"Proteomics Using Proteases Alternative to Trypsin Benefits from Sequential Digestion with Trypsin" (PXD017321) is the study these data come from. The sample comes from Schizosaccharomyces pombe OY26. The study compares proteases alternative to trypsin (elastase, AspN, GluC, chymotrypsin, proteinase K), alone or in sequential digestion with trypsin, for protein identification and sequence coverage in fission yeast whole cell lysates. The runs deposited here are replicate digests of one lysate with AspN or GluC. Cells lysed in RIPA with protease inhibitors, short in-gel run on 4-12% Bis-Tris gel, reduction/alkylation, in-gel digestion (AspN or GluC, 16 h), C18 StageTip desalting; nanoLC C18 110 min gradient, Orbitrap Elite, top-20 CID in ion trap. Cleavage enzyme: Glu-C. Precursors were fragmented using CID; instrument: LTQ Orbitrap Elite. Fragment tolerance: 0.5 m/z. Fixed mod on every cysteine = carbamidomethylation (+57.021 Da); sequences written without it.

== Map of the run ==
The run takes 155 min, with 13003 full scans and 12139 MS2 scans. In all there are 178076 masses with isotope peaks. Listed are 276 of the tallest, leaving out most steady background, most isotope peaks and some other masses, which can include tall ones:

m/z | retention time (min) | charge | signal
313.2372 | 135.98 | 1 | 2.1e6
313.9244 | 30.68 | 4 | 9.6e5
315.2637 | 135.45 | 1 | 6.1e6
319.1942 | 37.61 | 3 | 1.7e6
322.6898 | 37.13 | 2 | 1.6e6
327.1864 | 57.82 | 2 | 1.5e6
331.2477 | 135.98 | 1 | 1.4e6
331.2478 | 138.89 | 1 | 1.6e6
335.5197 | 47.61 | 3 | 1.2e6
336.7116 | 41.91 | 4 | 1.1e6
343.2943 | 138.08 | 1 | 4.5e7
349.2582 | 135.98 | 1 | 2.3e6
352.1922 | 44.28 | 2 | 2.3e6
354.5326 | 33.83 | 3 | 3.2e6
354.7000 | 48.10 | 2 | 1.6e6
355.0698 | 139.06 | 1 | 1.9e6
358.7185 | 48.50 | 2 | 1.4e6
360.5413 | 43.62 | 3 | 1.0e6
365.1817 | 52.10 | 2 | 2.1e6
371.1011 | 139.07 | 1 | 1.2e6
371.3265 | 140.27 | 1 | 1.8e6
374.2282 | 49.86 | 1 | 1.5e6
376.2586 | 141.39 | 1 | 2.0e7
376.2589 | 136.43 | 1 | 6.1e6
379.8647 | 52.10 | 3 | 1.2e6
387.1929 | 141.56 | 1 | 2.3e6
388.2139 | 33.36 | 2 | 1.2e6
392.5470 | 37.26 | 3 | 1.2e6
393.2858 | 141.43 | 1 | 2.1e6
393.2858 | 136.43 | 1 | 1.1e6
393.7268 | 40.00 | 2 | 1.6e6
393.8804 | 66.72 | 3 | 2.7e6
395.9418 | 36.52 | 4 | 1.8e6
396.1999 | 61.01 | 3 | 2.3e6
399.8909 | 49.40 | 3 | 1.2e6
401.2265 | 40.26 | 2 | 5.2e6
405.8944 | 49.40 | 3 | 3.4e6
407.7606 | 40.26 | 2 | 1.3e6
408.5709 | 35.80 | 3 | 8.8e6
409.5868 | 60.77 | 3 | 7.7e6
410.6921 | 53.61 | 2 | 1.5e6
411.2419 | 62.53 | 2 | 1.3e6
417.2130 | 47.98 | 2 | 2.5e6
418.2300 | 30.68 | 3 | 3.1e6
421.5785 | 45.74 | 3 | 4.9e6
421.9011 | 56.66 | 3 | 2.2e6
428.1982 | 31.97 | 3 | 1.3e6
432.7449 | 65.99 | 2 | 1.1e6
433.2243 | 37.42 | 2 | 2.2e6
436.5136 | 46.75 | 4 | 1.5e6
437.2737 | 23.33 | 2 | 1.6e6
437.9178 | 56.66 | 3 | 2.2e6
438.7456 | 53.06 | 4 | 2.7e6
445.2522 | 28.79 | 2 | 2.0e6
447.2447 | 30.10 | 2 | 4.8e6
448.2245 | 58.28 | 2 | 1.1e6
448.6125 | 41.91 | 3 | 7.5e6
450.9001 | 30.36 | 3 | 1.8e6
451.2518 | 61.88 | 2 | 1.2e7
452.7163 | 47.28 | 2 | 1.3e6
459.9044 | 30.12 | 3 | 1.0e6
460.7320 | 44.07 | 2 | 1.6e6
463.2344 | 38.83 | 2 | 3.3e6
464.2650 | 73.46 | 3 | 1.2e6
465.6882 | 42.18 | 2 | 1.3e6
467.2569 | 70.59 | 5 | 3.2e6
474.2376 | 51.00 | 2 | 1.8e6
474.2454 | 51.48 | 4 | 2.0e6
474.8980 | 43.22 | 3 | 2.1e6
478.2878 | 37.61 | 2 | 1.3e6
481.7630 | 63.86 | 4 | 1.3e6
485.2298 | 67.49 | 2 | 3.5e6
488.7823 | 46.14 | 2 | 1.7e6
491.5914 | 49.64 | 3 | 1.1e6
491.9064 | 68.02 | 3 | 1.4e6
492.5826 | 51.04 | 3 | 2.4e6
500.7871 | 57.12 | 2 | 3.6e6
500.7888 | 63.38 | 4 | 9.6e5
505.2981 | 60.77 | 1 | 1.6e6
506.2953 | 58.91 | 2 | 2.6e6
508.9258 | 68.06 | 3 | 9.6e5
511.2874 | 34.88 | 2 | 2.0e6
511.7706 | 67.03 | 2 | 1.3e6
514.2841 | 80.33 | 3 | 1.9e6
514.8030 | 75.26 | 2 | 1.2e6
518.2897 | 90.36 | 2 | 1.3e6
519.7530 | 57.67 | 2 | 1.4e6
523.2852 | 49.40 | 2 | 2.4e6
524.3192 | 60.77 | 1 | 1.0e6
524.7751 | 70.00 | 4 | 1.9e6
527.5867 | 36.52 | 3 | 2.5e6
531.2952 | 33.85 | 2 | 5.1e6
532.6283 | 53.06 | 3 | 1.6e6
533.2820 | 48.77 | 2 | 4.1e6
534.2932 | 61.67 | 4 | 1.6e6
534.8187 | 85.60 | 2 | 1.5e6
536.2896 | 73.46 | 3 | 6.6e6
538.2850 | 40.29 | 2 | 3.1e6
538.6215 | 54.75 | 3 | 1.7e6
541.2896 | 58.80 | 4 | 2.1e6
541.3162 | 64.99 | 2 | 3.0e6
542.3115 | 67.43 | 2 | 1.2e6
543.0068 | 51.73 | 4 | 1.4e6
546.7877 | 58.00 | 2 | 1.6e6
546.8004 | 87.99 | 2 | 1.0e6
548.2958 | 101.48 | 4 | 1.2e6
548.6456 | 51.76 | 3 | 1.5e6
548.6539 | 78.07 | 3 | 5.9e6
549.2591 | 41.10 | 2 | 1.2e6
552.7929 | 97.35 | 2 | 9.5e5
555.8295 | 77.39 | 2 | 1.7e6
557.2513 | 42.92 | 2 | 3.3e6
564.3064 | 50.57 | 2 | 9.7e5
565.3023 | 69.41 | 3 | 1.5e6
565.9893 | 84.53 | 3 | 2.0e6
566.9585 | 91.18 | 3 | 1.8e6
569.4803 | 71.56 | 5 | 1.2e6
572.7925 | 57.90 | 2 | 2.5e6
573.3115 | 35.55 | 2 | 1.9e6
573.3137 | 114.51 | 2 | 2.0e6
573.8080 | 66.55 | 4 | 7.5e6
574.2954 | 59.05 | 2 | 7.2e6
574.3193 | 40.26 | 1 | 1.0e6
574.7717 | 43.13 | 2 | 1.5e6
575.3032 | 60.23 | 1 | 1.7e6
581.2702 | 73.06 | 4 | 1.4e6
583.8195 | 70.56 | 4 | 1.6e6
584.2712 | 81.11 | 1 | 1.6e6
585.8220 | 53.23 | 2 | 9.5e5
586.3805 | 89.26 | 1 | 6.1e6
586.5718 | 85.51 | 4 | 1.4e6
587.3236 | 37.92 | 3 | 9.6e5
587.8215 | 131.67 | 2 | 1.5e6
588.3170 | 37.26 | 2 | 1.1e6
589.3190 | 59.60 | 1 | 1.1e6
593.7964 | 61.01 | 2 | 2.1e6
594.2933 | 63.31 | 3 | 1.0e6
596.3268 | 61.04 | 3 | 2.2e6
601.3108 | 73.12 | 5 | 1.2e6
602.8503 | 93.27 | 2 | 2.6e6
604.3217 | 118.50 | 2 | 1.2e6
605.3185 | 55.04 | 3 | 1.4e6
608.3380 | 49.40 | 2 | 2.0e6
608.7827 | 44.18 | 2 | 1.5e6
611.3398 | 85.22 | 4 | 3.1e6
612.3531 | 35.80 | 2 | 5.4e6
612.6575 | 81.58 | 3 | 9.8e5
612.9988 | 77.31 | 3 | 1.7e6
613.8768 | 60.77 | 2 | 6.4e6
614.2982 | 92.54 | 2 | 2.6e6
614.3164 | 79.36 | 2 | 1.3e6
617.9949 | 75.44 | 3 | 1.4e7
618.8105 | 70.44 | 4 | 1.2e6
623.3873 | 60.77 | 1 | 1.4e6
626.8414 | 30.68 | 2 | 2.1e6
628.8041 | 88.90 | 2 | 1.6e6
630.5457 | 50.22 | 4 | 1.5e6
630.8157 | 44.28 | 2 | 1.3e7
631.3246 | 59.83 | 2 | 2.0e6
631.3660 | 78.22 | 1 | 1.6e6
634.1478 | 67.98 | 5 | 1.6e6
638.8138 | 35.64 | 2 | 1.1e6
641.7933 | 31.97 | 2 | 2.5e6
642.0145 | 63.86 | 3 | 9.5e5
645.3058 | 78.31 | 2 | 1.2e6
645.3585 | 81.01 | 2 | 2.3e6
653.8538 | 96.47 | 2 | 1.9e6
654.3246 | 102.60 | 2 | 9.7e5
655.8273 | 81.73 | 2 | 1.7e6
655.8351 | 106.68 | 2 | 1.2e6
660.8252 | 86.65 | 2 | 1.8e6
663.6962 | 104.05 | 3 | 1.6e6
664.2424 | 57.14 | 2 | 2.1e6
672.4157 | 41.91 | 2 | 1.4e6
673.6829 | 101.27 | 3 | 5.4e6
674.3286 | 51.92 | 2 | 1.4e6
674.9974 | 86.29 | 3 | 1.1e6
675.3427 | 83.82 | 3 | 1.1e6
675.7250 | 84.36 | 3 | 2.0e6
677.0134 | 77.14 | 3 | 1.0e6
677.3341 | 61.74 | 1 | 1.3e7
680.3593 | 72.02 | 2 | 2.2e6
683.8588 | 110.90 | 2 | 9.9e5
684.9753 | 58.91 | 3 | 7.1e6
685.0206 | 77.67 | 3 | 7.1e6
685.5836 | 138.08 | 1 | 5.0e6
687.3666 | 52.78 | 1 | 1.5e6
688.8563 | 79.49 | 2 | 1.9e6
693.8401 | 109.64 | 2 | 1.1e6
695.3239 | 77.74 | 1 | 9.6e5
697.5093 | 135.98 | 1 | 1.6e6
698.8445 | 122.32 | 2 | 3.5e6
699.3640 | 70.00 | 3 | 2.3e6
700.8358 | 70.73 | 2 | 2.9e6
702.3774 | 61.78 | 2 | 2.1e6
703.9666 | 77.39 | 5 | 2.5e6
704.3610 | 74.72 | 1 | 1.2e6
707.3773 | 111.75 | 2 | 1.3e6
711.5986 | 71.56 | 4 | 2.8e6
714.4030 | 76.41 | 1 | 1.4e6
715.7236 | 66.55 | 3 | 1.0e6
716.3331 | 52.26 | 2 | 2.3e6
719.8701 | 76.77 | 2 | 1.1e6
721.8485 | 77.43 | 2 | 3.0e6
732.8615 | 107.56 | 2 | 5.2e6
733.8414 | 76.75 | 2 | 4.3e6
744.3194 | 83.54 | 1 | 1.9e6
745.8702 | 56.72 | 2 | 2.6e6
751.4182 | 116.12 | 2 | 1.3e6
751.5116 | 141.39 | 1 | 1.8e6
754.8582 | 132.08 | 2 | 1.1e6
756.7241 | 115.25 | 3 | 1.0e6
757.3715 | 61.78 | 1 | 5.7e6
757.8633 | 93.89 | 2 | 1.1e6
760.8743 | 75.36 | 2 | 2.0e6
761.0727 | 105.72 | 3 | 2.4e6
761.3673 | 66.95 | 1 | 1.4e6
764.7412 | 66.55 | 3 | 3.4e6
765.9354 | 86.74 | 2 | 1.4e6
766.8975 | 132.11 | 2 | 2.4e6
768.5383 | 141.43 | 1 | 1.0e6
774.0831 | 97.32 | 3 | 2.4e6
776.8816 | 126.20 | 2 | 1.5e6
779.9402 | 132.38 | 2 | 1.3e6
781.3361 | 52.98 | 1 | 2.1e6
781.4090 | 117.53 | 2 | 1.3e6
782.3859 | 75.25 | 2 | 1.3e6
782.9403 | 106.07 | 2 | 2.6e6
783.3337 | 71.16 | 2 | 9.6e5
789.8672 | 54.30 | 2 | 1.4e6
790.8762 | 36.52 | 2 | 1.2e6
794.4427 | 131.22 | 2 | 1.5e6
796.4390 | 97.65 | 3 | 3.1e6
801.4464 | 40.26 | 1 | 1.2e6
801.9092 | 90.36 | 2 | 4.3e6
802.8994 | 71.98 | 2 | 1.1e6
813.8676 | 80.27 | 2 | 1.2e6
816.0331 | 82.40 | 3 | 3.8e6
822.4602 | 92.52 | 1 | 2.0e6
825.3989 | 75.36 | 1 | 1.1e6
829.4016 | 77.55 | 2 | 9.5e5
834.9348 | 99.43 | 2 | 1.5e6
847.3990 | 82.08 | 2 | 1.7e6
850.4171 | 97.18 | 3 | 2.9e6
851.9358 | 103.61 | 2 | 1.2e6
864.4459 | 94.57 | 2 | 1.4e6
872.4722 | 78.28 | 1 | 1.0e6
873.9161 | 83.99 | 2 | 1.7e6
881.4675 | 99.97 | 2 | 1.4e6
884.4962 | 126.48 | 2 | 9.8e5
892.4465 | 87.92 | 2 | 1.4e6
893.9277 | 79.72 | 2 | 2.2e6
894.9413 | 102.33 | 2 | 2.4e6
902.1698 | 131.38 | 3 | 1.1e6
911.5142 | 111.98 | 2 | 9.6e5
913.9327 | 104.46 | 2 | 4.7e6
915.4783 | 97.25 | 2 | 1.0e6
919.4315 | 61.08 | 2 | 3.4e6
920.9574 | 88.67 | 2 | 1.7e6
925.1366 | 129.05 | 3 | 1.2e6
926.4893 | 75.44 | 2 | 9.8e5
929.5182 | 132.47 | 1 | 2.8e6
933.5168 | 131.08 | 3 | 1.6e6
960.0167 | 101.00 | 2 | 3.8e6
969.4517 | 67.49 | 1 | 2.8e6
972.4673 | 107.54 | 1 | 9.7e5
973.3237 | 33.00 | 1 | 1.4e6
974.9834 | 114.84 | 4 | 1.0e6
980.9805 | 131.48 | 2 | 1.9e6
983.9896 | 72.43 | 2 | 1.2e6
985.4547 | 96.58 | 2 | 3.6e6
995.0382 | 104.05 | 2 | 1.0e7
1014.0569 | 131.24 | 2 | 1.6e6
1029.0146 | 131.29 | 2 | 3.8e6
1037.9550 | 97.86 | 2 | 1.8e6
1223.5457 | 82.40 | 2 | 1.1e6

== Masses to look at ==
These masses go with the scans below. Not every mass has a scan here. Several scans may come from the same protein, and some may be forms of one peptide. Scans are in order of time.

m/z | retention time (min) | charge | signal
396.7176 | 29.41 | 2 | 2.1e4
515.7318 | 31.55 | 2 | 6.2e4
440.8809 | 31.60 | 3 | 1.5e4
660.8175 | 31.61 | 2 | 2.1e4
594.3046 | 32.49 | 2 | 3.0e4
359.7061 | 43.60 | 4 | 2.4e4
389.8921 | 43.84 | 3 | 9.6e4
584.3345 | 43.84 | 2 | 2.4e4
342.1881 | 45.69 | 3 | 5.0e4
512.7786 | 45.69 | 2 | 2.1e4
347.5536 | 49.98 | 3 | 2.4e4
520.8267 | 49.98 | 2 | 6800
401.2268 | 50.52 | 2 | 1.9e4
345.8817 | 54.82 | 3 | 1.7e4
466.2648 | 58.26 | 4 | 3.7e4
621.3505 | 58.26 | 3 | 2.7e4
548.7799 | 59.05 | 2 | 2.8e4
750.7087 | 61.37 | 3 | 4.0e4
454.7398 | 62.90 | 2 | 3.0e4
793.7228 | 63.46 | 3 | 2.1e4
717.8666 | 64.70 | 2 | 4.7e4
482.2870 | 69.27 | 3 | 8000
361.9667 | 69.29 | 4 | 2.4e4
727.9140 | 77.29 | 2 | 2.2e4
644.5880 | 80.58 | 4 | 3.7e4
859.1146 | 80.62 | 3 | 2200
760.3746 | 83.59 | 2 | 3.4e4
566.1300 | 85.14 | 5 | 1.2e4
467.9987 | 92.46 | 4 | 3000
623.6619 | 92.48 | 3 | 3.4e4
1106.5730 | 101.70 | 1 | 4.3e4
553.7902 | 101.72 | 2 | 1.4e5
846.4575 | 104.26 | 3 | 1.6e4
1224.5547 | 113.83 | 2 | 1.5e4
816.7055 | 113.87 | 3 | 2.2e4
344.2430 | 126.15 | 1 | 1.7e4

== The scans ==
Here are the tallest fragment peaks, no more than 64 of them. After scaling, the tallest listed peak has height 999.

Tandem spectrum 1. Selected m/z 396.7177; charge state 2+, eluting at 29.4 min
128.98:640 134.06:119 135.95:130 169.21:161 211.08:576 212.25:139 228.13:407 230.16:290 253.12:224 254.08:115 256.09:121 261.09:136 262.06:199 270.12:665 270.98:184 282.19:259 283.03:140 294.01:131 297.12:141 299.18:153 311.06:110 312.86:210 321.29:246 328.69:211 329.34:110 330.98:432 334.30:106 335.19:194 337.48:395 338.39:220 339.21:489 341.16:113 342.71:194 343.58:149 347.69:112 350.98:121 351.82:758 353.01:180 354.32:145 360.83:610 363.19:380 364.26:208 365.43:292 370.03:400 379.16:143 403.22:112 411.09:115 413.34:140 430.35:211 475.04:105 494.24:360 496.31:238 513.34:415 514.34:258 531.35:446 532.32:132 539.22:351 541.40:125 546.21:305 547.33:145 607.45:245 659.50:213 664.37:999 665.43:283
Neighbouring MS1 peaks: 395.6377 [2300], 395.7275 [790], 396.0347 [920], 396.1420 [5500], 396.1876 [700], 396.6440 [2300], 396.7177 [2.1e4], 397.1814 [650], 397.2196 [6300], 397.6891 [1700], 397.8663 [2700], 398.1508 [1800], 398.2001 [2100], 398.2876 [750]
Likeliest peptide: KGIMTKD (high)
Protein: Probable isocitrate dehydrogenase [NADP], mitochondrial (idp1, O14254)
Fragment assignments: y1 (134.06), y2 (262.06), y3 (363.19), y4 (494.24), y5 (607.45), y6 (664.37), b3 (299.18), b4 (430.35), b5 (531.35), b6 (659.50), b2-NH3 (169.21), b3-NH3 (282.19), b5-H2O (513.34), b5+i (532.32), y6+i (665.43)

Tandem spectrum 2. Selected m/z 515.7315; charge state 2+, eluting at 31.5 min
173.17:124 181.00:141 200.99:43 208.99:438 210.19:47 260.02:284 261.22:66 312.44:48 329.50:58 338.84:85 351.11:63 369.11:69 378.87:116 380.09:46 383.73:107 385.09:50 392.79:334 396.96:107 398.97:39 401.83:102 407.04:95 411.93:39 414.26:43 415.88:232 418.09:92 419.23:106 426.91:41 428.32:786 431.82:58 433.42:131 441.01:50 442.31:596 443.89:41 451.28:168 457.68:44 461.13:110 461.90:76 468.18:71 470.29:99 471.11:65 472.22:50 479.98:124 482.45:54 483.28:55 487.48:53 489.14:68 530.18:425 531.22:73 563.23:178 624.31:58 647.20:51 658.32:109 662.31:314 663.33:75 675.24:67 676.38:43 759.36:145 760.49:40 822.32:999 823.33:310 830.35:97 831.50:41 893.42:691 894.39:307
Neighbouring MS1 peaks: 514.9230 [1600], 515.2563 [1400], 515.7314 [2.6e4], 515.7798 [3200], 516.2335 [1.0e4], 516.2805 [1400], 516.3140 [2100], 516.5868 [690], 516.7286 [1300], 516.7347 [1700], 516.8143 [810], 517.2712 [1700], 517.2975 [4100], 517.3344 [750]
Likeliest peptide: HACVRCVE (high)
Protein: Probable isocitrate dehydrogenase [NADP], mitochondrial (idp1, O14254)
Fragment assignments: y3 (407.04), y4 (563.23), y5 (662.31), y6 (822.32), y7 (893.42), b2 (208.99), b3 (369.11), b4 (468.18), b5 (624.31), b6²⁺ (392.79), b7²⁺ (442.31), b3-H2O (351.11), a2 (181.00), y5+i (663.33), y6+i (823.33), y7+i (894.39)

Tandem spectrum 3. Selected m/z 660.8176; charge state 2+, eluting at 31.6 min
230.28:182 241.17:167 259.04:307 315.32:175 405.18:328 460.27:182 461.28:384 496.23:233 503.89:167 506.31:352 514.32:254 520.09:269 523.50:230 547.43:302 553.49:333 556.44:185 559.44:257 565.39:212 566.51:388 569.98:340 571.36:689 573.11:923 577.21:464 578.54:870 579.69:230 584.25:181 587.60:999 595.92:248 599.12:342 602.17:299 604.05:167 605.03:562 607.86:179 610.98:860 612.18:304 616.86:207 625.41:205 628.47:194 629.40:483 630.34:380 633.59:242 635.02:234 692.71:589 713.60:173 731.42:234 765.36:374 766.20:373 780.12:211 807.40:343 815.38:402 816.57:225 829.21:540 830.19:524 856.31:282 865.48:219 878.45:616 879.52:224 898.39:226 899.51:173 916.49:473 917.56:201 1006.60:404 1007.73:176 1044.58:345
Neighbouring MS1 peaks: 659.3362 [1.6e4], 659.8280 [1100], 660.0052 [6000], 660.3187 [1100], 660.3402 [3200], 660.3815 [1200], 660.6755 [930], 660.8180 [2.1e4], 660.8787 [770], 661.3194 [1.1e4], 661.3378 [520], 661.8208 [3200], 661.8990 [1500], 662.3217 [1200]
Likeliest peptide: NAEKADSVTKEE (high)
Protein: V-type proton ATPase subunit D (vma8, O59823)
Fragment assignments: y3 (405.18), y4 (506.31), y7 (807.40), y8 (878.45), y9 (1006.60), y9²⁺ (503.89), y11²⁺ (604.05), b5 (514.32), b6 (629.40), b8 (815.38), b9 (916.49), b10 (1044.58), b5-H2O (496.23), b9-H2O (898.39), b3 or b6²⁺ (315.32), b8+i (816.57), y8+i (879.52), b9+i (917.56), y9+i (1007.73)

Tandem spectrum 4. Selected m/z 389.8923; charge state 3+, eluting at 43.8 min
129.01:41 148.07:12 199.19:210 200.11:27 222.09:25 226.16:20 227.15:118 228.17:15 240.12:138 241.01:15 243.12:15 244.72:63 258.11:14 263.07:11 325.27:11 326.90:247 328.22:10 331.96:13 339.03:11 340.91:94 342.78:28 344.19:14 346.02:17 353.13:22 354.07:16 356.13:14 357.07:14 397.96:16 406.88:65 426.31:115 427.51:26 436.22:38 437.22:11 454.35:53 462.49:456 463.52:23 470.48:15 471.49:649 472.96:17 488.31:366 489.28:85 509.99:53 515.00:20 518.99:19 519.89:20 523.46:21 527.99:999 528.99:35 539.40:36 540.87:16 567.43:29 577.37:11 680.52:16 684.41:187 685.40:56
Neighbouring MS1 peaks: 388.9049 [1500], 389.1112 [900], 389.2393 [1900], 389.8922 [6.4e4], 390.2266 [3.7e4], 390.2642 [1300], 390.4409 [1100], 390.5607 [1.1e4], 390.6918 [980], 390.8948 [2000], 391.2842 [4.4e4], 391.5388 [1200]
Likeliest peptide: ILEKPVPKDE (high)
Protein: Probable peptidyl-prolyl cis-trans isomerase C27F1.06c (SPAC27F1.06c, Q10175)
Fragment assignments: y4 (488.31), y4²⁺ (244.72), y6 (684.41), y6²⁺ (342.78), y7²⁺ (406.88), y8²⁺ (471.49), y9²⁺ (527.99), b2 (227.15), b6²⁺ (340.91), y8-H2O²⁺ (462.49), a2 (199.19), y4+i (489.28), y6+i (685.40)

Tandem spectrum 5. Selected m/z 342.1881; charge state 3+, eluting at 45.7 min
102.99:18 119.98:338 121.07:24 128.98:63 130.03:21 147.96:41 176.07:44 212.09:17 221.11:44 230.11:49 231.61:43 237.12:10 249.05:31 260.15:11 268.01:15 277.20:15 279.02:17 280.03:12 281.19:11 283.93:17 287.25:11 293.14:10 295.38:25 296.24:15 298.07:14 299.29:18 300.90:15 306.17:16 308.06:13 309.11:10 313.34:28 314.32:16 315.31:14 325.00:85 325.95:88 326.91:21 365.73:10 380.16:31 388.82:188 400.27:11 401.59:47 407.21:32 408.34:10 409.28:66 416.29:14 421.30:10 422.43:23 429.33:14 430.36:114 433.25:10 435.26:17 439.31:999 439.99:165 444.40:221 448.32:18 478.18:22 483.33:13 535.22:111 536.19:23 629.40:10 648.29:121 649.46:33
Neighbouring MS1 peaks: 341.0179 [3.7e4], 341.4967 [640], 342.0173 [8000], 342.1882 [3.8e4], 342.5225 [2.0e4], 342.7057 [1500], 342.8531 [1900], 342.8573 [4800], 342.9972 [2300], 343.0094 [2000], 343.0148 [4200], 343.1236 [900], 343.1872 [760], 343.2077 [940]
Likeliest peptide: FTKLGAKME (high)
Protein: Cys-Gly metallodipeptidase dug1 (dug1, Q9P6I2)
Fragment assignments: y1 (147.96), y3 (407.21), y4 (478.18), y5 (535.22), y6 (648.29), y6²⁺ (325.00), y7²⁺ (388.82), b2 (249.05), a2 (221.11), b8-H2O²⁺ or y8-H2O²⁺ (430.36), y8²⁺ or b8²⁺ (439.31), imm. F (119.98), y3+i (408.34), y5+i (536.19), y6+i (649.46)

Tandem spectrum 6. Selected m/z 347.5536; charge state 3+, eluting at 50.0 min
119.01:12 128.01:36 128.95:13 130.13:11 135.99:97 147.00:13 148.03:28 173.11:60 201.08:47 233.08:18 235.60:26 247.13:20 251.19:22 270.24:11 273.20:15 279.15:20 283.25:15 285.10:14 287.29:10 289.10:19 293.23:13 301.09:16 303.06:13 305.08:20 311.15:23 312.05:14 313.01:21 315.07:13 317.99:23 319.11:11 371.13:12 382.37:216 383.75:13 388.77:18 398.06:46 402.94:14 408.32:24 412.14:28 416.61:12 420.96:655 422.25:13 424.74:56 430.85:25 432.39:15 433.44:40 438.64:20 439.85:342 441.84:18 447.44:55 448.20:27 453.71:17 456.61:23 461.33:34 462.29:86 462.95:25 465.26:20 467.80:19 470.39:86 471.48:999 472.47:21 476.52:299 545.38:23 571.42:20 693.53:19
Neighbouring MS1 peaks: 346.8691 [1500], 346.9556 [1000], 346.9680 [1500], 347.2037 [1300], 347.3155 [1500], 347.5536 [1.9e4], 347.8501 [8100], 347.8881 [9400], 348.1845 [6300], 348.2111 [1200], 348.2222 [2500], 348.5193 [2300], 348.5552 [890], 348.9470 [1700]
Likeliest peptide: VTLRPKVVE (high)
Protein: Cys-Gly metallodipeptidase dug1 (dug1, Q9P6I2)
Fragment assignments: y1 (148.03), y2 (247.13), y7²⁺ (420.96), y8²⁺ (471.48), b2 (201.08), b4 (470.39), b4²⁺ (235.60), b8²⁺ (447.44), y8-H2O²⁺ (462.29), a2 (173.11)

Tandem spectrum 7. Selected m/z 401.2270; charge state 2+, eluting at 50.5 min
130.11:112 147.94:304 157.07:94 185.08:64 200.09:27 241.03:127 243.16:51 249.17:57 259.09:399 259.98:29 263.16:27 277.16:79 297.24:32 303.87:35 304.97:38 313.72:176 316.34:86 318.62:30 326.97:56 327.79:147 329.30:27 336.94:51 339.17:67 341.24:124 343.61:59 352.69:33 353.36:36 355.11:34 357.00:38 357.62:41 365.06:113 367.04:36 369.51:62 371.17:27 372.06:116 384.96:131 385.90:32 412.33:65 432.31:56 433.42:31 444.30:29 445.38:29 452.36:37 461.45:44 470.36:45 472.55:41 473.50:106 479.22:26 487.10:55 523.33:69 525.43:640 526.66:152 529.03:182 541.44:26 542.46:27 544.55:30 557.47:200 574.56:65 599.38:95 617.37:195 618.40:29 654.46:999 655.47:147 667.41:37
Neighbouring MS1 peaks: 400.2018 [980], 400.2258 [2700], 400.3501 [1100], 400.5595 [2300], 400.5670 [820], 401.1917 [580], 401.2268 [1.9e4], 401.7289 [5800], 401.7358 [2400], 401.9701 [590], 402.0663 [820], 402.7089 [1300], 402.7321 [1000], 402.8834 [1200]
Likeliest peptide: ALRALEE (high)
Protein: Septin homolog spn3 (spn3, P48008)
Fragment assignments: y1 (147.94), y2 (277.16), y5 (617.37), b2 (185.08), b3 (341.24), b4 (412.33), b5 (525.43), b6 (654.46), b6²⁺ (327.79), y1-H2O (130.11), y2-H2O (259.09), y5-H2O (599.38), a2 (157.07), y5+i (618.40), b6+i (655.47)

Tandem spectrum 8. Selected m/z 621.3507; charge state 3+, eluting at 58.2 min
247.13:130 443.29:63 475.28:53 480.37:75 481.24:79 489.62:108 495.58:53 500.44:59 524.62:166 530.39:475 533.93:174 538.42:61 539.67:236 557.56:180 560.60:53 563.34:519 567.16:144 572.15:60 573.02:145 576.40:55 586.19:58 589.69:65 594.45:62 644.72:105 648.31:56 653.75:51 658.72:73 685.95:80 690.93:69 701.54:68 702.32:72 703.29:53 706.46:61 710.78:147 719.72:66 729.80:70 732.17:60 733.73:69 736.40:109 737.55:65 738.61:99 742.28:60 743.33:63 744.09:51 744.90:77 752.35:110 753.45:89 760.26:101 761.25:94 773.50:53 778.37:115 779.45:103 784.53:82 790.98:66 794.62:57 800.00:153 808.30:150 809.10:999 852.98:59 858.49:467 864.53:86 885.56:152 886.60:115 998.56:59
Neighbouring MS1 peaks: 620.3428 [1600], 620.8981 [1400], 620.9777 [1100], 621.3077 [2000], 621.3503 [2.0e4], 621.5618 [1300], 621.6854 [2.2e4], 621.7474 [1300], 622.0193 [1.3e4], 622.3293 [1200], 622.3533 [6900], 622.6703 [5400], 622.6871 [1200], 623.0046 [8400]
Likeliest peptide: ASSKSFQKITVKNPVVE (high)
Protein: Probable isocitrate dehydrogenase [NADP], mitochondrial (idp1, O14254)
Fragment assignments: y2 (247.13), y5 (557.56), y7 (784.53), y8 (885.56), y9 (998.56), y13²⁺ (744.90), y14²⁺ (809.10), b7 (736.40), b8 (864.53), b9²⁺ (489.62), b13²⁺ (710.78), b16²⁺ (858.49), b7+i (737.55)

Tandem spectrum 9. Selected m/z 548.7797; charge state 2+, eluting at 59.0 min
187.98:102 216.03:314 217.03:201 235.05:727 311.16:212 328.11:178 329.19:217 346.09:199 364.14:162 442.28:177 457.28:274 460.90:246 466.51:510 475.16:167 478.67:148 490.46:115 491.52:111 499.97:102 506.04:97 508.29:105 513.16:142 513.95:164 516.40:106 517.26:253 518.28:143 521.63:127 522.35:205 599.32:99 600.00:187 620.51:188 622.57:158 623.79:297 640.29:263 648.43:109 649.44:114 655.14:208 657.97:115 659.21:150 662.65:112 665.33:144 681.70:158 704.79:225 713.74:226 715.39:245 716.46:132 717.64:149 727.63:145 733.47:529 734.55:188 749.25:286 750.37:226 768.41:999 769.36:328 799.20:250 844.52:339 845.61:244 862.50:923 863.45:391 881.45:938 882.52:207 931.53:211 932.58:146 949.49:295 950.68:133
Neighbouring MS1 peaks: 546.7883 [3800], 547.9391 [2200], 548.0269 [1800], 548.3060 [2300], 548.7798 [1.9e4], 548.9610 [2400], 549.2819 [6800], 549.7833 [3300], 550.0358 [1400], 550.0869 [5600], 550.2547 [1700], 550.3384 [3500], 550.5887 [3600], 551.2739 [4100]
Likeliest peptide: NTIKYIESE (high)
Protein: V-type proton ATPase subunit D (vma8, O59823)
Fragment assignments: y2 (235.05), y3 (364.14), y5 (640.29), y6 (768.41), y7 (881.45), b2 (216.03), b3 (329.19), b4 (457.28), b6 (733.47), b7 (862.50), b8 (949.49), y3-H2O (346.09), b3-H2O (311.16), b6-H2O (715.39), b7-H2O (844.52), b8-H2O (931.53), b6-H2O+i (716.46), b6+i (734.55), y6+i (769.36), b7+i (863.45), y7+i (882.52), b8-H2O+i (932.58), b8+i (950.68)

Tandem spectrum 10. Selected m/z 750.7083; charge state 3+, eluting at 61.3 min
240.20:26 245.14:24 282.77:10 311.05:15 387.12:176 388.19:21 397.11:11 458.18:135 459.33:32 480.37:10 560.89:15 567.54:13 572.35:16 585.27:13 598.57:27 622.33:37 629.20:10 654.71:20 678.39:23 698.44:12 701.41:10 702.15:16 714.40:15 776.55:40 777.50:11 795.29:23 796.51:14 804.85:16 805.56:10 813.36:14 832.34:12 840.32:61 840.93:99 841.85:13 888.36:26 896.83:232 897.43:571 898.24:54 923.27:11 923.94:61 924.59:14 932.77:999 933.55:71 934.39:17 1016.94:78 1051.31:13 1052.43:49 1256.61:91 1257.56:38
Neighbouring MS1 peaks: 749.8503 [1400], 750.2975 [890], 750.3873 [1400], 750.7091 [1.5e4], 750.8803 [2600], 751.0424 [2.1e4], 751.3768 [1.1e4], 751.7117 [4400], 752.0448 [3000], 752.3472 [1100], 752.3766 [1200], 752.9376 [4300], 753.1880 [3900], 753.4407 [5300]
Likeliest peptide: HQGGSNTLQQTKDVGGAIAPAAE (high)
Protein: V-type proton ATPase subunit D (vma8, O59823)
Fragment assignments: y4 (387.12), y5 (458.18), b8 (795.29), b17²⁺ (840.32), b18²⁺ (897.43), b18³⁺ (598.57), b19²⁺ (932.77), b21²⁺ (1016.94), b22²⁺ (1052.43), y4+i (388.19), y5+i (459.33)

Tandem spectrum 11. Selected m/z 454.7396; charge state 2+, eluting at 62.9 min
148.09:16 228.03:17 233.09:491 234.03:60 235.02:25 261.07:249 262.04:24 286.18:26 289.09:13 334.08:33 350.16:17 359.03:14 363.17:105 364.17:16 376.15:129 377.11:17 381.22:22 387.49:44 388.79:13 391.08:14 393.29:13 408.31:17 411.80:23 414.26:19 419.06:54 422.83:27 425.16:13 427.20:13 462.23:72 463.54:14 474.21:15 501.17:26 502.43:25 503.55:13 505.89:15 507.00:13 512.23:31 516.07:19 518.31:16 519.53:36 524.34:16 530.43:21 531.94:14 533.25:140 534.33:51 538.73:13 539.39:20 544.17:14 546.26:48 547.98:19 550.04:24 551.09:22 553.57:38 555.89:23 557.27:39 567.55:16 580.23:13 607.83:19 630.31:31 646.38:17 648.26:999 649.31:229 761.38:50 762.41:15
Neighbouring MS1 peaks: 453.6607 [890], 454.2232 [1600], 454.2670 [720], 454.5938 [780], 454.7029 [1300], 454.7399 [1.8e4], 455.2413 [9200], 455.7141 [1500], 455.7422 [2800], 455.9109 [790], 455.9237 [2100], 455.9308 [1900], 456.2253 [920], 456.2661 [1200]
Likeliest peptide: FLDAVKSE (high)
Protein: Probable isocitrate dehydrogenase [NADP], mitochondrial (idp1, O14254)
Fragment assignments: y2 (235.02), y3 (363.17), y4 (462.23), y5 (533.25), y6 (648.26), b2 (261.07), b3 (376.15), b5 (546.26), y6-H2O (630.31), a2 (233.09), y3+i (364.17), b3+i (377.11), y5+i (534.33), y6+i (649.31)

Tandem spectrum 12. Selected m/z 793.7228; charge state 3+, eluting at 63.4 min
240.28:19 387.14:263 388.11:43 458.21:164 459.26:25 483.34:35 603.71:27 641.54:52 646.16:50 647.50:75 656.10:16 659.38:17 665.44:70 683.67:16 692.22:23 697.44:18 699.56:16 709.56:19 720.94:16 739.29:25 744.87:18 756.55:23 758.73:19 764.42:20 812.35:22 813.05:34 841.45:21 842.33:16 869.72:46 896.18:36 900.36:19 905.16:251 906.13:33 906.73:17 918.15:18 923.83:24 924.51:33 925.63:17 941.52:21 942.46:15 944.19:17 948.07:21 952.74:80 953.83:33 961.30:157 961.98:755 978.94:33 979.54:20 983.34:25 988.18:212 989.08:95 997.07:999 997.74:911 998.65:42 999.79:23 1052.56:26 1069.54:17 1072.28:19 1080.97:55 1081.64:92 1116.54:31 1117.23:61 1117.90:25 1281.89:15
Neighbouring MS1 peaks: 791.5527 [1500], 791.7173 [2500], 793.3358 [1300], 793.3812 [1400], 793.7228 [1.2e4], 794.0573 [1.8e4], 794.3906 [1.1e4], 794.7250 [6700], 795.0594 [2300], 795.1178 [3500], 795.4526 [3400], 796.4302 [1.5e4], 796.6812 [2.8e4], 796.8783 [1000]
Against scan 10, this peptide measures about 129.04 Da heavier. The peaks in common include scan 10's y4 and y5. Moved by the same mass, divided by the ion's charge: scan 10's b8 to 924.51 (b9 here), b17²⁺ to 905.16 (b18²⁺ here), b19²⁺ to 997.07 (b20²⁺ here), b21²⁺ to 1080.97 (b22²⁺ here).
Likeliest peptide: EHQGGSNTLQQTKDVGGAIAPAAE (fairly high)
Protein: V-type proton ATPase subunit D (vma8, O59823)
Fragment assignments: y4 (387.14), y5 (458.21), y9 (756.55), b9 (924.51), b10 (1052.56), b15²⁺ (812.35), b17²⁺ (869.72), b18²⁺ (905.16), b19²⁺ (961.30), b20²⁺ (997.07), b22²⁺ (1080.97), b7-H2O (692.22), b20-H2O²⁺ (988.18), y4+i (388.11), y5+i (459.26), b9+i (925.63)

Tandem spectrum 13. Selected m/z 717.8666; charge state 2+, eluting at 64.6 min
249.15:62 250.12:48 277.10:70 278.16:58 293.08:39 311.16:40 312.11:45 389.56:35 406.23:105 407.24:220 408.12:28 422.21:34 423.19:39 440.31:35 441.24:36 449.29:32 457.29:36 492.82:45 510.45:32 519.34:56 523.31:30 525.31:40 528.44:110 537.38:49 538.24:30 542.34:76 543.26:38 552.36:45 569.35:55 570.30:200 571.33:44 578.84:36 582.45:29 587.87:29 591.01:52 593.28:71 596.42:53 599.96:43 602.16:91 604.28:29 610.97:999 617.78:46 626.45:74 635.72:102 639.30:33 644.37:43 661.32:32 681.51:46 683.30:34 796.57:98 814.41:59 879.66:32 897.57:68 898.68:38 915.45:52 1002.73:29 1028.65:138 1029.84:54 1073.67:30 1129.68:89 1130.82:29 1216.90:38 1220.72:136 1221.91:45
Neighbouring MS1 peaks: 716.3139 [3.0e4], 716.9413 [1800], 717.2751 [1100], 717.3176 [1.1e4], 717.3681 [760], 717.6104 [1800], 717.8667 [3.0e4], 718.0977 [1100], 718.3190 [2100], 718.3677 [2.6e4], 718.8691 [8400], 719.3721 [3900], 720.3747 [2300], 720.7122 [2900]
Likeliest peptide: ITPQRLSTMTSAE (high)
Protein: Transcription elongation factor S-II (tfs1, P49373)
Fragment assignments: y4 (407.24), y5 (538.24), y6 (639.30), y11 (1220.72), y11²⁺ (610.97), b4 (440.31), b5 (596.42), b7 (796.57), b8 (897.57), b9 (1028.65), b10 (1129.68), y11-H2O²⁺ (602.16), b4-H2O (422.21), b4-NH3 (423.19), b8-H2O (879.66), a6 (681.51), y4+i (408.12), b8+i (898.68), b9+i (1029.84), b10+i (1130.82), y11+i (1221.91)

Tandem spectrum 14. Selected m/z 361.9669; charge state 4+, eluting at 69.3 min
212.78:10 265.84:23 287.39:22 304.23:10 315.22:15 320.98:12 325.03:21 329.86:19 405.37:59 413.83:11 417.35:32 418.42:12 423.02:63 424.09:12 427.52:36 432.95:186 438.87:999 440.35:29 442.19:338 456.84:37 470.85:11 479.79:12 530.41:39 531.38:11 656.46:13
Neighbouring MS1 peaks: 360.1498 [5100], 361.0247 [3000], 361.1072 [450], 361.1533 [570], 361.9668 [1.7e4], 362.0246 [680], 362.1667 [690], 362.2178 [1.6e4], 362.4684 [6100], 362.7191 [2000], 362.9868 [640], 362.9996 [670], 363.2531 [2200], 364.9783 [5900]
Likeliest peptide: MTRVIWKIIRE (high)
Protein: Probable isocitrate dehydrogenase [NADP], mitochondrial (idp1, O14254)
Fragment assignments: y3 (417.35), y4 (530.41), y4²⁺ (265.84), y6²⁺ (423.02), y10³⁺ (438.87), y10-H2O³⁺ (432.95), y3+i (418.42), y4+i (531.38)

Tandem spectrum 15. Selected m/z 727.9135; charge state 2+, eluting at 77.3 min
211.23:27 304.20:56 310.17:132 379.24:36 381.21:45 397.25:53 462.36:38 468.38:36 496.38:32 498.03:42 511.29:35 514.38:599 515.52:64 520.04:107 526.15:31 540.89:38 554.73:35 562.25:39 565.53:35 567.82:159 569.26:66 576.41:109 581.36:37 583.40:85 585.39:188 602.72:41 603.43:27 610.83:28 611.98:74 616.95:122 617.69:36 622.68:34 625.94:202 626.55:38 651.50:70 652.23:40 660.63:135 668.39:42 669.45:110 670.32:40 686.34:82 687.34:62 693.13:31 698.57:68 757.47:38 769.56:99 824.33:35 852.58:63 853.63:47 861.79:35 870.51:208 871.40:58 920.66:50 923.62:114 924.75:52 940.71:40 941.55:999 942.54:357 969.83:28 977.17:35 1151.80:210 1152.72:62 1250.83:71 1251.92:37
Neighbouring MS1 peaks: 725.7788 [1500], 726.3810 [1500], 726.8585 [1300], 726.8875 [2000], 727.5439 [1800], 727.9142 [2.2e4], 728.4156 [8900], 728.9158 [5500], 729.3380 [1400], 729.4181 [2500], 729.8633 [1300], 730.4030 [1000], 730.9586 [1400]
Likeliest peptide: ALAKAQDATAPIVSV (high)
Protein: mRNA export protein 33 (mep33, Q9USV4)
Fragment assignments: y3 (304.20), y5 (514.38), y6 (585.39), y7 (686.34), y8 (757.47), b6 (583.40), b7 (698.57), b8 (769.56), b9 (870.51), b10 (941.55), b11²⁺ (520.04), b12 (1151.80), b12²⁺ (576.41), b13 (1250.83), b13²⁺ (625.94), b14²⁺ (669.45), y5-H2O (496.38), y7-H2O (668.39), b6-H2O (565.53), b9-H2O (852.58), b10-H2O (923.62), b13-H2O²⁺ (616.95), y5+i (515.52), b9+i (871.40), b10-H2O+i (924.75), b10+i (942.54), b12+i (1152.72), b13+i (1251.92)

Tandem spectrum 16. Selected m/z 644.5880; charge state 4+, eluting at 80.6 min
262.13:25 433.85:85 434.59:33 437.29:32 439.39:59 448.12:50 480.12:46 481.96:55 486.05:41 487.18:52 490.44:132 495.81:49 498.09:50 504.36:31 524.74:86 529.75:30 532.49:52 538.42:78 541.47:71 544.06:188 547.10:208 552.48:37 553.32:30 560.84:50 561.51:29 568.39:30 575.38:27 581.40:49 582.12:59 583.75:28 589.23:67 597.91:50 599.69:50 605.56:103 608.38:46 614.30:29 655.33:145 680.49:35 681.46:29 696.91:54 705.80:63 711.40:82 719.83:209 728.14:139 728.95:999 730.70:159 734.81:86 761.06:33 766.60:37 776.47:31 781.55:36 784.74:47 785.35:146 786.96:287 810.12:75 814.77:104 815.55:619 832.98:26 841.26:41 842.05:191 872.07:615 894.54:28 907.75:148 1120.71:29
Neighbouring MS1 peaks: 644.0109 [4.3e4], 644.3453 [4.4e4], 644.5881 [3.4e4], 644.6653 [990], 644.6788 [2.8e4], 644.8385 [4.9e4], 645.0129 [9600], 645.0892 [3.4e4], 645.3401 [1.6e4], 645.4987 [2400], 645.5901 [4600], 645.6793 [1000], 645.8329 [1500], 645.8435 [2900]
Likeliest peptide: [-17.0265]-QSLKKNVLLLPMGRGDDGAHSINE (high)
Protein: Cys-Gly metallodipeptidase dug1 (dug1, Q9P6I2)
Fragment assignments: y2 (262.13), y12²⁺ (614.30), y14²⁺ (728.14), y15²⁺ (785.35), b5 (568.39), b8 (894.54), b10 (1120.71), b21³⁺ (734.81)

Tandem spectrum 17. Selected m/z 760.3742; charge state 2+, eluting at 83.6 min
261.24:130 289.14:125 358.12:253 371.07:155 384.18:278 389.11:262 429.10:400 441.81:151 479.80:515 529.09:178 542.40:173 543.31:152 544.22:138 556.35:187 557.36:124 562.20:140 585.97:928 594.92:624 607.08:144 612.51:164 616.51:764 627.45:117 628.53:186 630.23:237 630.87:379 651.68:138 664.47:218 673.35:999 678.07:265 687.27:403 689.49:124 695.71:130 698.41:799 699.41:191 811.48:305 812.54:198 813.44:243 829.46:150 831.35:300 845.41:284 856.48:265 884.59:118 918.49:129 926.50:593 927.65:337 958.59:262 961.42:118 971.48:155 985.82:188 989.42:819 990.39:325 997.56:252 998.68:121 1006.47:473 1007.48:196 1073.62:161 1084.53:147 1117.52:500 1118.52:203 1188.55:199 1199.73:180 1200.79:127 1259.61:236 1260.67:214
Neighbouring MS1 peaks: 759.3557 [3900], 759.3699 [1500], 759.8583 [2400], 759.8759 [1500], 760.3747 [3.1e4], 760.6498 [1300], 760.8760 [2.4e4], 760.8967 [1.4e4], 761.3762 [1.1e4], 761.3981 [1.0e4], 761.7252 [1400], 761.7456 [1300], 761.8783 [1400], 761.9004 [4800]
Likeliest peptide: [+42.0106]-MDSADIRSAKAALE (high)
Protein: Transcription elongation factor S-II (tfs1, P49373)
Fragment assignments: y2 (261.24), y7 (689.49), y8 (845.41), y9 (958.59), y9²⁺ (479.80), y10 (1073.62), y12²⁺ (616.51), b2 (289.14), b5 (562.20), b7 (831.35), b8 (918.49), b9 (989.42), b10 (1117.52), b11 (1188.55), b11²⁺ (594.92), b12 (1259.61), b3-H2O (358.12), b4-H2O (429.10), b7-H2O (813.44), b9-H2O (971.48), a9 (961.42), b9+i (990.39), b10+i (1118.52), b12+i (1260.67)

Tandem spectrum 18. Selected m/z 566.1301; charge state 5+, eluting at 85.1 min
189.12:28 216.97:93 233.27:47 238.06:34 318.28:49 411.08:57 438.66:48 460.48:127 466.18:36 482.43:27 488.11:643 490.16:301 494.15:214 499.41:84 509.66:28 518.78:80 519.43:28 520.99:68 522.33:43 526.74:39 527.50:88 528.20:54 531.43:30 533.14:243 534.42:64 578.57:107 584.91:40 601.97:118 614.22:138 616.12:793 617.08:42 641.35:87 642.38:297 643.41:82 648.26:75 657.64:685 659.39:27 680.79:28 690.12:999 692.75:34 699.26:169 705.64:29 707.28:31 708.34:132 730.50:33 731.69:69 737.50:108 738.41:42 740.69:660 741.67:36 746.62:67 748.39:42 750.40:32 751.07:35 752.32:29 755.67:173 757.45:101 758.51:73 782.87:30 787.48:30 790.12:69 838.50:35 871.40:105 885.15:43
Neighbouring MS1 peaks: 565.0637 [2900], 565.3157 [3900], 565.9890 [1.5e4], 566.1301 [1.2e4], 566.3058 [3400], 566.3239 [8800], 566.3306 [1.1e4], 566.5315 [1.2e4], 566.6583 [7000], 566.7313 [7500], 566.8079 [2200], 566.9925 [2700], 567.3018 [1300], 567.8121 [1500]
Likeliest peptide: FVTRLSRAVSIPSVSADVTLRPKVVE (fairly high)
Protein: Cys-Gly metallodipeptidase dug1 (dug1, Q9P6I2)
Fragment assignments: y10²⁺ (578.57), y11²⁺ (614.22), y12²⁺ (657.64), y14²⁺ (750.40), y15³⁺ (533.14), y21³⁺ (737.50), b11²⁺ (616.12), b14²⁺ (757.45)

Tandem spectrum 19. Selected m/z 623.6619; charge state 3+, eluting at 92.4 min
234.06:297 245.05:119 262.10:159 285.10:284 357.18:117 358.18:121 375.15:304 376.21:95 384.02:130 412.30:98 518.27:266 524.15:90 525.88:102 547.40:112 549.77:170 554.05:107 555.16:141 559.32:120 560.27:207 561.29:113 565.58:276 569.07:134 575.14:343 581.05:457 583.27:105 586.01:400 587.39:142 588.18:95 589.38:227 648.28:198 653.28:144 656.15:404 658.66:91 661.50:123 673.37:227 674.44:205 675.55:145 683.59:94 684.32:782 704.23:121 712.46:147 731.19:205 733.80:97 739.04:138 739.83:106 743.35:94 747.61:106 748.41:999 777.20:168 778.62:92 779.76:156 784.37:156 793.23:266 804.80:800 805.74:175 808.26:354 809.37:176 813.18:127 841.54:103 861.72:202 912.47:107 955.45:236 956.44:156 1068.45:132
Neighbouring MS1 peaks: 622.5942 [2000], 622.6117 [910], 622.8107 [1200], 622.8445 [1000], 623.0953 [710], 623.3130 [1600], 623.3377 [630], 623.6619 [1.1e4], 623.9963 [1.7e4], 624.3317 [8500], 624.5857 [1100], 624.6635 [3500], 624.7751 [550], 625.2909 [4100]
Likeliest peptide: NFLKGIKLFCTYVHE (high)
Protein: Cys-Gly metallodipeptidase dug1 (dug1, Q9P6I2)
Fragment assignments: y2 (285.10), y3 (384.02), y5 (648.28), y6 (808.26), y7 (955.45), y8 (1068.45), y11²⁺ (684.32), y13²⁺ (804.80), y14³⁺ (586.01), b2 (262.10), b3 (375.15), b5 (560.27), b6 (673.37), b12²⁺ (743.35), b14²⁺ (861.72), b2-NH3 (245.05), b3-H2O (357.18), b3-NH3 (358.18), a2 (234.06), b3+i (376.21), y6+i (809.37), y7+i (956.44)

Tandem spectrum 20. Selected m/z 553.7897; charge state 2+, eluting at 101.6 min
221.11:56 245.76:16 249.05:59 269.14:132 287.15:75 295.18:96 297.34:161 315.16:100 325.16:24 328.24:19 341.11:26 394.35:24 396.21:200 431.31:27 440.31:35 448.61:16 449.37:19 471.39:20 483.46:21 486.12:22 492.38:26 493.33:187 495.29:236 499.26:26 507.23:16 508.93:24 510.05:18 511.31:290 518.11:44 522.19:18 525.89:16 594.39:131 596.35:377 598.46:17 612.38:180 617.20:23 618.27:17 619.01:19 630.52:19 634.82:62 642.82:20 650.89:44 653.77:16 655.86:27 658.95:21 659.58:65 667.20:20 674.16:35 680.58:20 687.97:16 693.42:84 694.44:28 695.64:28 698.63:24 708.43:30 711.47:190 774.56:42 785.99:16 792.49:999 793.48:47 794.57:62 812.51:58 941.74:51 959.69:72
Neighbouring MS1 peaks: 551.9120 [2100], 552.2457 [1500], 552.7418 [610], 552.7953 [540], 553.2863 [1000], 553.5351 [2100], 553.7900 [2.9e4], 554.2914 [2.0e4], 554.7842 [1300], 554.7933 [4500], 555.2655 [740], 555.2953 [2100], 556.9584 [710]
Likeliest peptide: GGSIPVTVTFE (high)
Protein: Cys-Gly metallodipeptidase dug1 (dug1, Q9P6I2)
Fragment assignments: y2 (295.18), y3 (396.21), y4 (495.29), y5 (596.35), y7 (792.49), b4 (315.16), b6 (511.31), b7 (612.38), b8 (711.47), b9 (812.51), b10 (959.69), b4-H2O (297.34), b5-H2O (394.35), b6-H2O (493.33), b7-H2O (594.39), b8-H2O (693.42), b9-H2O (794.57), a4 (287.15), b8-H2O+i (694.44), y7+i (793.48)

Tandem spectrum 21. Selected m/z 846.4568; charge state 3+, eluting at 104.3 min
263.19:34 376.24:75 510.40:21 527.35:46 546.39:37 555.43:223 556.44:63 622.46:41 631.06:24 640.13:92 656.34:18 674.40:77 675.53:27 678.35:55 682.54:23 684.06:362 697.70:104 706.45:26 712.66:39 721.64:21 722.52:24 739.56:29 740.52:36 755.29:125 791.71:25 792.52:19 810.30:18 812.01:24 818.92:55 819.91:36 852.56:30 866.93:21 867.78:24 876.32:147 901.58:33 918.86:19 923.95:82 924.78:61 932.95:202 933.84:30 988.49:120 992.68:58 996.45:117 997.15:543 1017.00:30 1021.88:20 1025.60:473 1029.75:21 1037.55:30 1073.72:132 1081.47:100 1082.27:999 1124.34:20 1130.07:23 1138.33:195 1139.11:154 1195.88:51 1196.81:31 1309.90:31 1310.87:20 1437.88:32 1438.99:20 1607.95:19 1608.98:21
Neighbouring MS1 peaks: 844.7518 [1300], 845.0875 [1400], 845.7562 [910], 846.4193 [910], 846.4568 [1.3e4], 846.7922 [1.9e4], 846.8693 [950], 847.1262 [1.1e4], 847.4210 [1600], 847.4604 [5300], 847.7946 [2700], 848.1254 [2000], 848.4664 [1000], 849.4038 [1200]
Likeliest peptide: ARTLIPSLANKIDDQNLQGILDE (high)
Protein: DNA-directed RNA polymerase II subunit rpb4 (rpb4, O74825)
Fragment assignments: y2 (263.19), y3 (376.24), y5 (546.39), y6 (674.40), y8 (901.58), y9 (1029.75), b5 (555.43), b7 (739.56), b8 (852.56), b10 (1037.55), b12²⁺ (640.13), b13²⁺ (697.70), b14²⁺ (755.29), b15²⁺ (818.92), b16²⁺ (876.32), b17²⁺ (932.95), b18²⁺ (996.45), b19³⁺ (684.06), b20²⁺ (1081.47), b21²⁺ (1138.33), b22²⁺ (1195.88), b7-NH3 (722.52), b12-H2O²⁺ (631.06), b5+i (556.44), y6+i (675.53)

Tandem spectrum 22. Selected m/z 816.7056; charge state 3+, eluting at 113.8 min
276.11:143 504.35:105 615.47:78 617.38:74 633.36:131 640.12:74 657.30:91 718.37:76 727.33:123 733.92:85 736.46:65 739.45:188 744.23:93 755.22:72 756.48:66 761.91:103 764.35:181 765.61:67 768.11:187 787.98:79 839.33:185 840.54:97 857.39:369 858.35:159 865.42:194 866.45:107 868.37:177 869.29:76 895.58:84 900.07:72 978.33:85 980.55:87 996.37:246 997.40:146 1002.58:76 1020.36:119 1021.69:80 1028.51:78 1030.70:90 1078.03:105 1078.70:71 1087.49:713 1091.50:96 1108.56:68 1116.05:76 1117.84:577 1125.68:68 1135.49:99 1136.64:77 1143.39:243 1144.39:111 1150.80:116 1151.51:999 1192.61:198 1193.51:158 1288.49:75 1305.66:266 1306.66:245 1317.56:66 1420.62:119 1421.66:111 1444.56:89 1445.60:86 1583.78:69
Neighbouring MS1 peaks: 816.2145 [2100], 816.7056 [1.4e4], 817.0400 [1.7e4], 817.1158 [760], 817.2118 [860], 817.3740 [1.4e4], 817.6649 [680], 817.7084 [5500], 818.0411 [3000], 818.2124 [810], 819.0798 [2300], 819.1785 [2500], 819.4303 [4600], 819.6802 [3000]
Likeliest peptide: LTPTEDSIYDGIDYTMEDLKE (high)
Protein: Cys-Gly metallodipeptidase dug1 (dug1, Q9P6I2)
Fragment assignments: y2 (276.11), y4 (504.35), y5 (633.36), y6 (764.35), y7 (865.42), y8 (1028.51), y9 (1143.39), y19²⁺ (1117.84), b7 (744.23), b8 (857.39), b9 (1020.36), b10 (1135.49), b11 (1192.61), b12 (1305.66), b13 (1420.62), b14 (1583.78), b18²⁺ (1030.70), b20²⁺ (1151.51), y19-H2O²⁺ (1108.56), b8-H2O (839.33), b9-H2O (1002.58), b19-H2O²⁺ (1078.03), b6 or y11²⁺ (657.30), b8+i (858.35), y7+i (866.45), b10+i (1136.64), y9+i (1144.39), b11+i (1193.51), b12+i (1306.66), b13+i (1421.66)

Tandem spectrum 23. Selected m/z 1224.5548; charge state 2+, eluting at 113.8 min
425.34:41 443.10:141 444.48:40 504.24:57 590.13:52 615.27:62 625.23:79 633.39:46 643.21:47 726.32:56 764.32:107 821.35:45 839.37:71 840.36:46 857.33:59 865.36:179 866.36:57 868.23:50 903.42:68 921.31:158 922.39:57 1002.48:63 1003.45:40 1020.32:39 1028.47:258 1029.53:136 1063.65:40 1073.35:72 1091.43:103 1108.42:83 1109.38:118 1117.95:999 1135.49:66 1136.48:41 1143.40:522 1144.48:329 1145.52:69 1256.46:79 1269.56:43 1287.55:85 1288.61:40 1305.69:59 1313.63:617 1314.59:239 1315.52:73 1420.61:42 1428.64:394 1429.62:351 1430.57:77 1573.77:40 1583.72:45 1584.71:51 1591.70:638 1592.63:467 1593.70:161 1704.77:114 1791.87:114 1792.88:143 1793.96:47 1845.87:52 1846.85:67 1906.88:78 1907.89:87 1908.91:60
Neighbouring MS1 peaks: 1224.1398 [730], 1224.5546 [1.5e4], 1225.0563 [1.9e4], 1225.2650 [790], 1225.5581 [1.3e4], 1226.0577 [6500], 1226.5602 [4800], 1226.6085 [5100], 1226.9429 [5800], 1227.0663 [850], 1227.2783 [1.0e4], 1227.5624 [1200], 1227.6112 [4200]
Same neutral mass as scan 22, in a different charge state and at about the same time. Shared peaks include that scan's b14, y4, y5, y6, y7, y8, y9 and y19²⁺.
Likeliest peptide: LTPTEDSIYDGIDYTMEDLKE (high)
Protein: Cys-Gly metallodipeptidase dug1 (dug1, Q9P6I2)
Fragment assignments: y4 (504.24), y5 (633.39), y6 (764.32), y7 (865.36), y8 (1028.47), y9 (1143.40), y10 (1256.46), y11 (1313.63), y12 (1428.64), y13 (1591.70), y14 (1704.77), y15 (1791.87), y16 (1906.88), y19²⁺ (1117.95), b8 (857.33), b10 (1135.49), b12 (1305.69), b13 (1420.61), b14 (1583.72), y5-H2O (615.27), y13-H2O (1573.77), y19-H2O²⁺ (1108.42), b7-H2O (726.32), b8-H2O (839.37), b9-H2O (1002.48), b12-H2O (1287.55), y7+i (866.36), y8+i (1029.53), b10+i (1136.48), y9+i (1144.48), y11+i (1314.59), y12+i (1429.62), b14+i (1584.71), y13+i (1592.63), y15+i (1792.88), y16+i (1907.89)

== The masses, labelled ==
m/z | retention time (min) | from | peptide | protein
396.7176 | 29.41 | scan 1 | KGIMTKD | idp1
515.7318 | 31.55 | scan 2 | HACVRCVE | idp1
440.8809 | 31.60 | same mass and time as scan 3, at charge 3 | NAEKADSVTKEE | vma8
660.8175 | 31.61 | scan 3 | NAEKADSVTKEE | vma8
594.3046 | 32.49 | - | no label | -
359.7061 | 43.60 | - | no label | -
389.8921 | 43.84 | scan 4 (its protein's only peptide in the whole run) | ILEKPVPKDE | SPAC27F1.06c (rests on one peptide)
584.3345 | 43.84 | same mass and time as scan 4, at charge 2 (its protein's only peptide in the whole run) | ILEKPVPKDE | SPAC27F1.06c (rests on one peptide)
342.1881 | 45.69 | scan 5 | FTKLGAKME | dug1
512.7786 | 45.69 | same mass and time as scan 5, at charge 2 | FTKLGAKME | dug1
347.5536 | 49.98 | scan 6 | VTLRPKVVE | dug1
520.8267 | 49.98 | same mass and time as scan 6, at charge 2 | VTLRPKVVE | dug1
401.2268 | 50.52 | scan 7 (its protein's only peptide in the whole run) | ALRALEE | spn3 (rests on one peptide)
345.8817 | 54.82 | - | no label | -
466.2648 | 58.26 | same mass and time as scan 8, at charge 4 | ASSKSFQKITVKNPVVE | idp1
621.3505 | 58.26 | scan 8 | ASSKSFQKITVKNPVVE | idp1
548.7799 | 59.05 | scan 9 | NTIKYIESE | vma8
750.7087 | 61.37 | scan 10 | HQGGSNTLQQTKDVGGAIAPAAE | vma8
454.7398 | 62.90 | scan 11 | FLDAVKSE | idp1
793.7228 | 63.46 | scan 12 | EHQGGSNTLQQTKDVGGAIAPAAE | vma8
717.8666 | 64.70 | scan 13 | ITPQRLSTMTSAE | tfs1
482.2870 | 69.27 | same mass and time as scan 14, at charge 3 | MTRVIWKIIRE | idp1
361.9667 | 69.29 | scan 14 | MTRVIWKIIRE | idp1
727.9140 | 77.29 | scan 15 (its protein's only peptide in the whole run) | ALAKAQDATAPIVSV | mep33 (rests on one peptide)
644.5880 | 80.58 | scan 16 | [-17.0265]-QSLKKNVLLLPMGRGDDGAHSINE | dug1
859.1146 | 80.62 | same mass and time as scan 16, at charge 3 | [-17.0265]-QSLKKNVLLLPMGRGDDGAHSINE | dug1
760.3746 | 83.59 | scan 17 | [+42.0106]-MDSADIRSAKAALE | tfs1
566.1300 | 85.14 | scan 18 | FVTRLSRAVSIPSVSADVTLRPKVVE | dug1
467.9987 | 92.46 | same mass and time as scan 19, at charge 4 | NFLKGIKLFCTYVHE | dug1
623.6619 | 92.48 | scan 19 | NFLKGIKLFCTYVHE | dug1
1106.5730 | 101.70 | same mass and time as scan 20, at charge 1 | GGSIPVTVTFE | dug1
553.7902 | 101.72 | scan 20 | GGSIPVTVTFE | dug1
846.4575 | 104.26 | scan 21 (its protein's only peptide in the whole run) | ARTLIPSLANKIDDQNLQGILDE | rpb4 (rests on one peptide)
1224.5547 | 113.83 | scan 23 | LTPTEDSIYDGIDYTMEDLKE | dug1
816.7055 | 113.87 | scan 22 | LTPTEDSIYDGIDYTMEDLKE | dug1
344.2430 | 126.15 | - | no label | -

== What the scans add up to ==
- Scans 1, 2, 8, 11 and 14: 5 peptides of Probable isocitrate dehydrogenase [NADP], mitochondrial (idp1, O14254). These scans cover residues 27-43, 49-59, 392-406 and 423-430 of its 439 residues.
- Scans 3, 9, 10 and 12: 4 peptides of V-type proton ATPase subunit D (vma8, O59823). These scans cover residues 184-192 and 213-247 of its 285 residues.
- Scans 5, 6, 16, 18, 19, 20, 22 and 23: 7 peptides of Cys-Gly metallodipeptidase dug1 (dug1, Q9P6I2). These scans cover residues 19-44, 53-61, 270-290, 416-450 and 456-470 of its 476 residues.
- Scans 13 and 17: 2 peptides of Transcription elongation factor S-II (tfs1, P49373). These scans cover residues 1-14 and 207-219 of its 293 residues.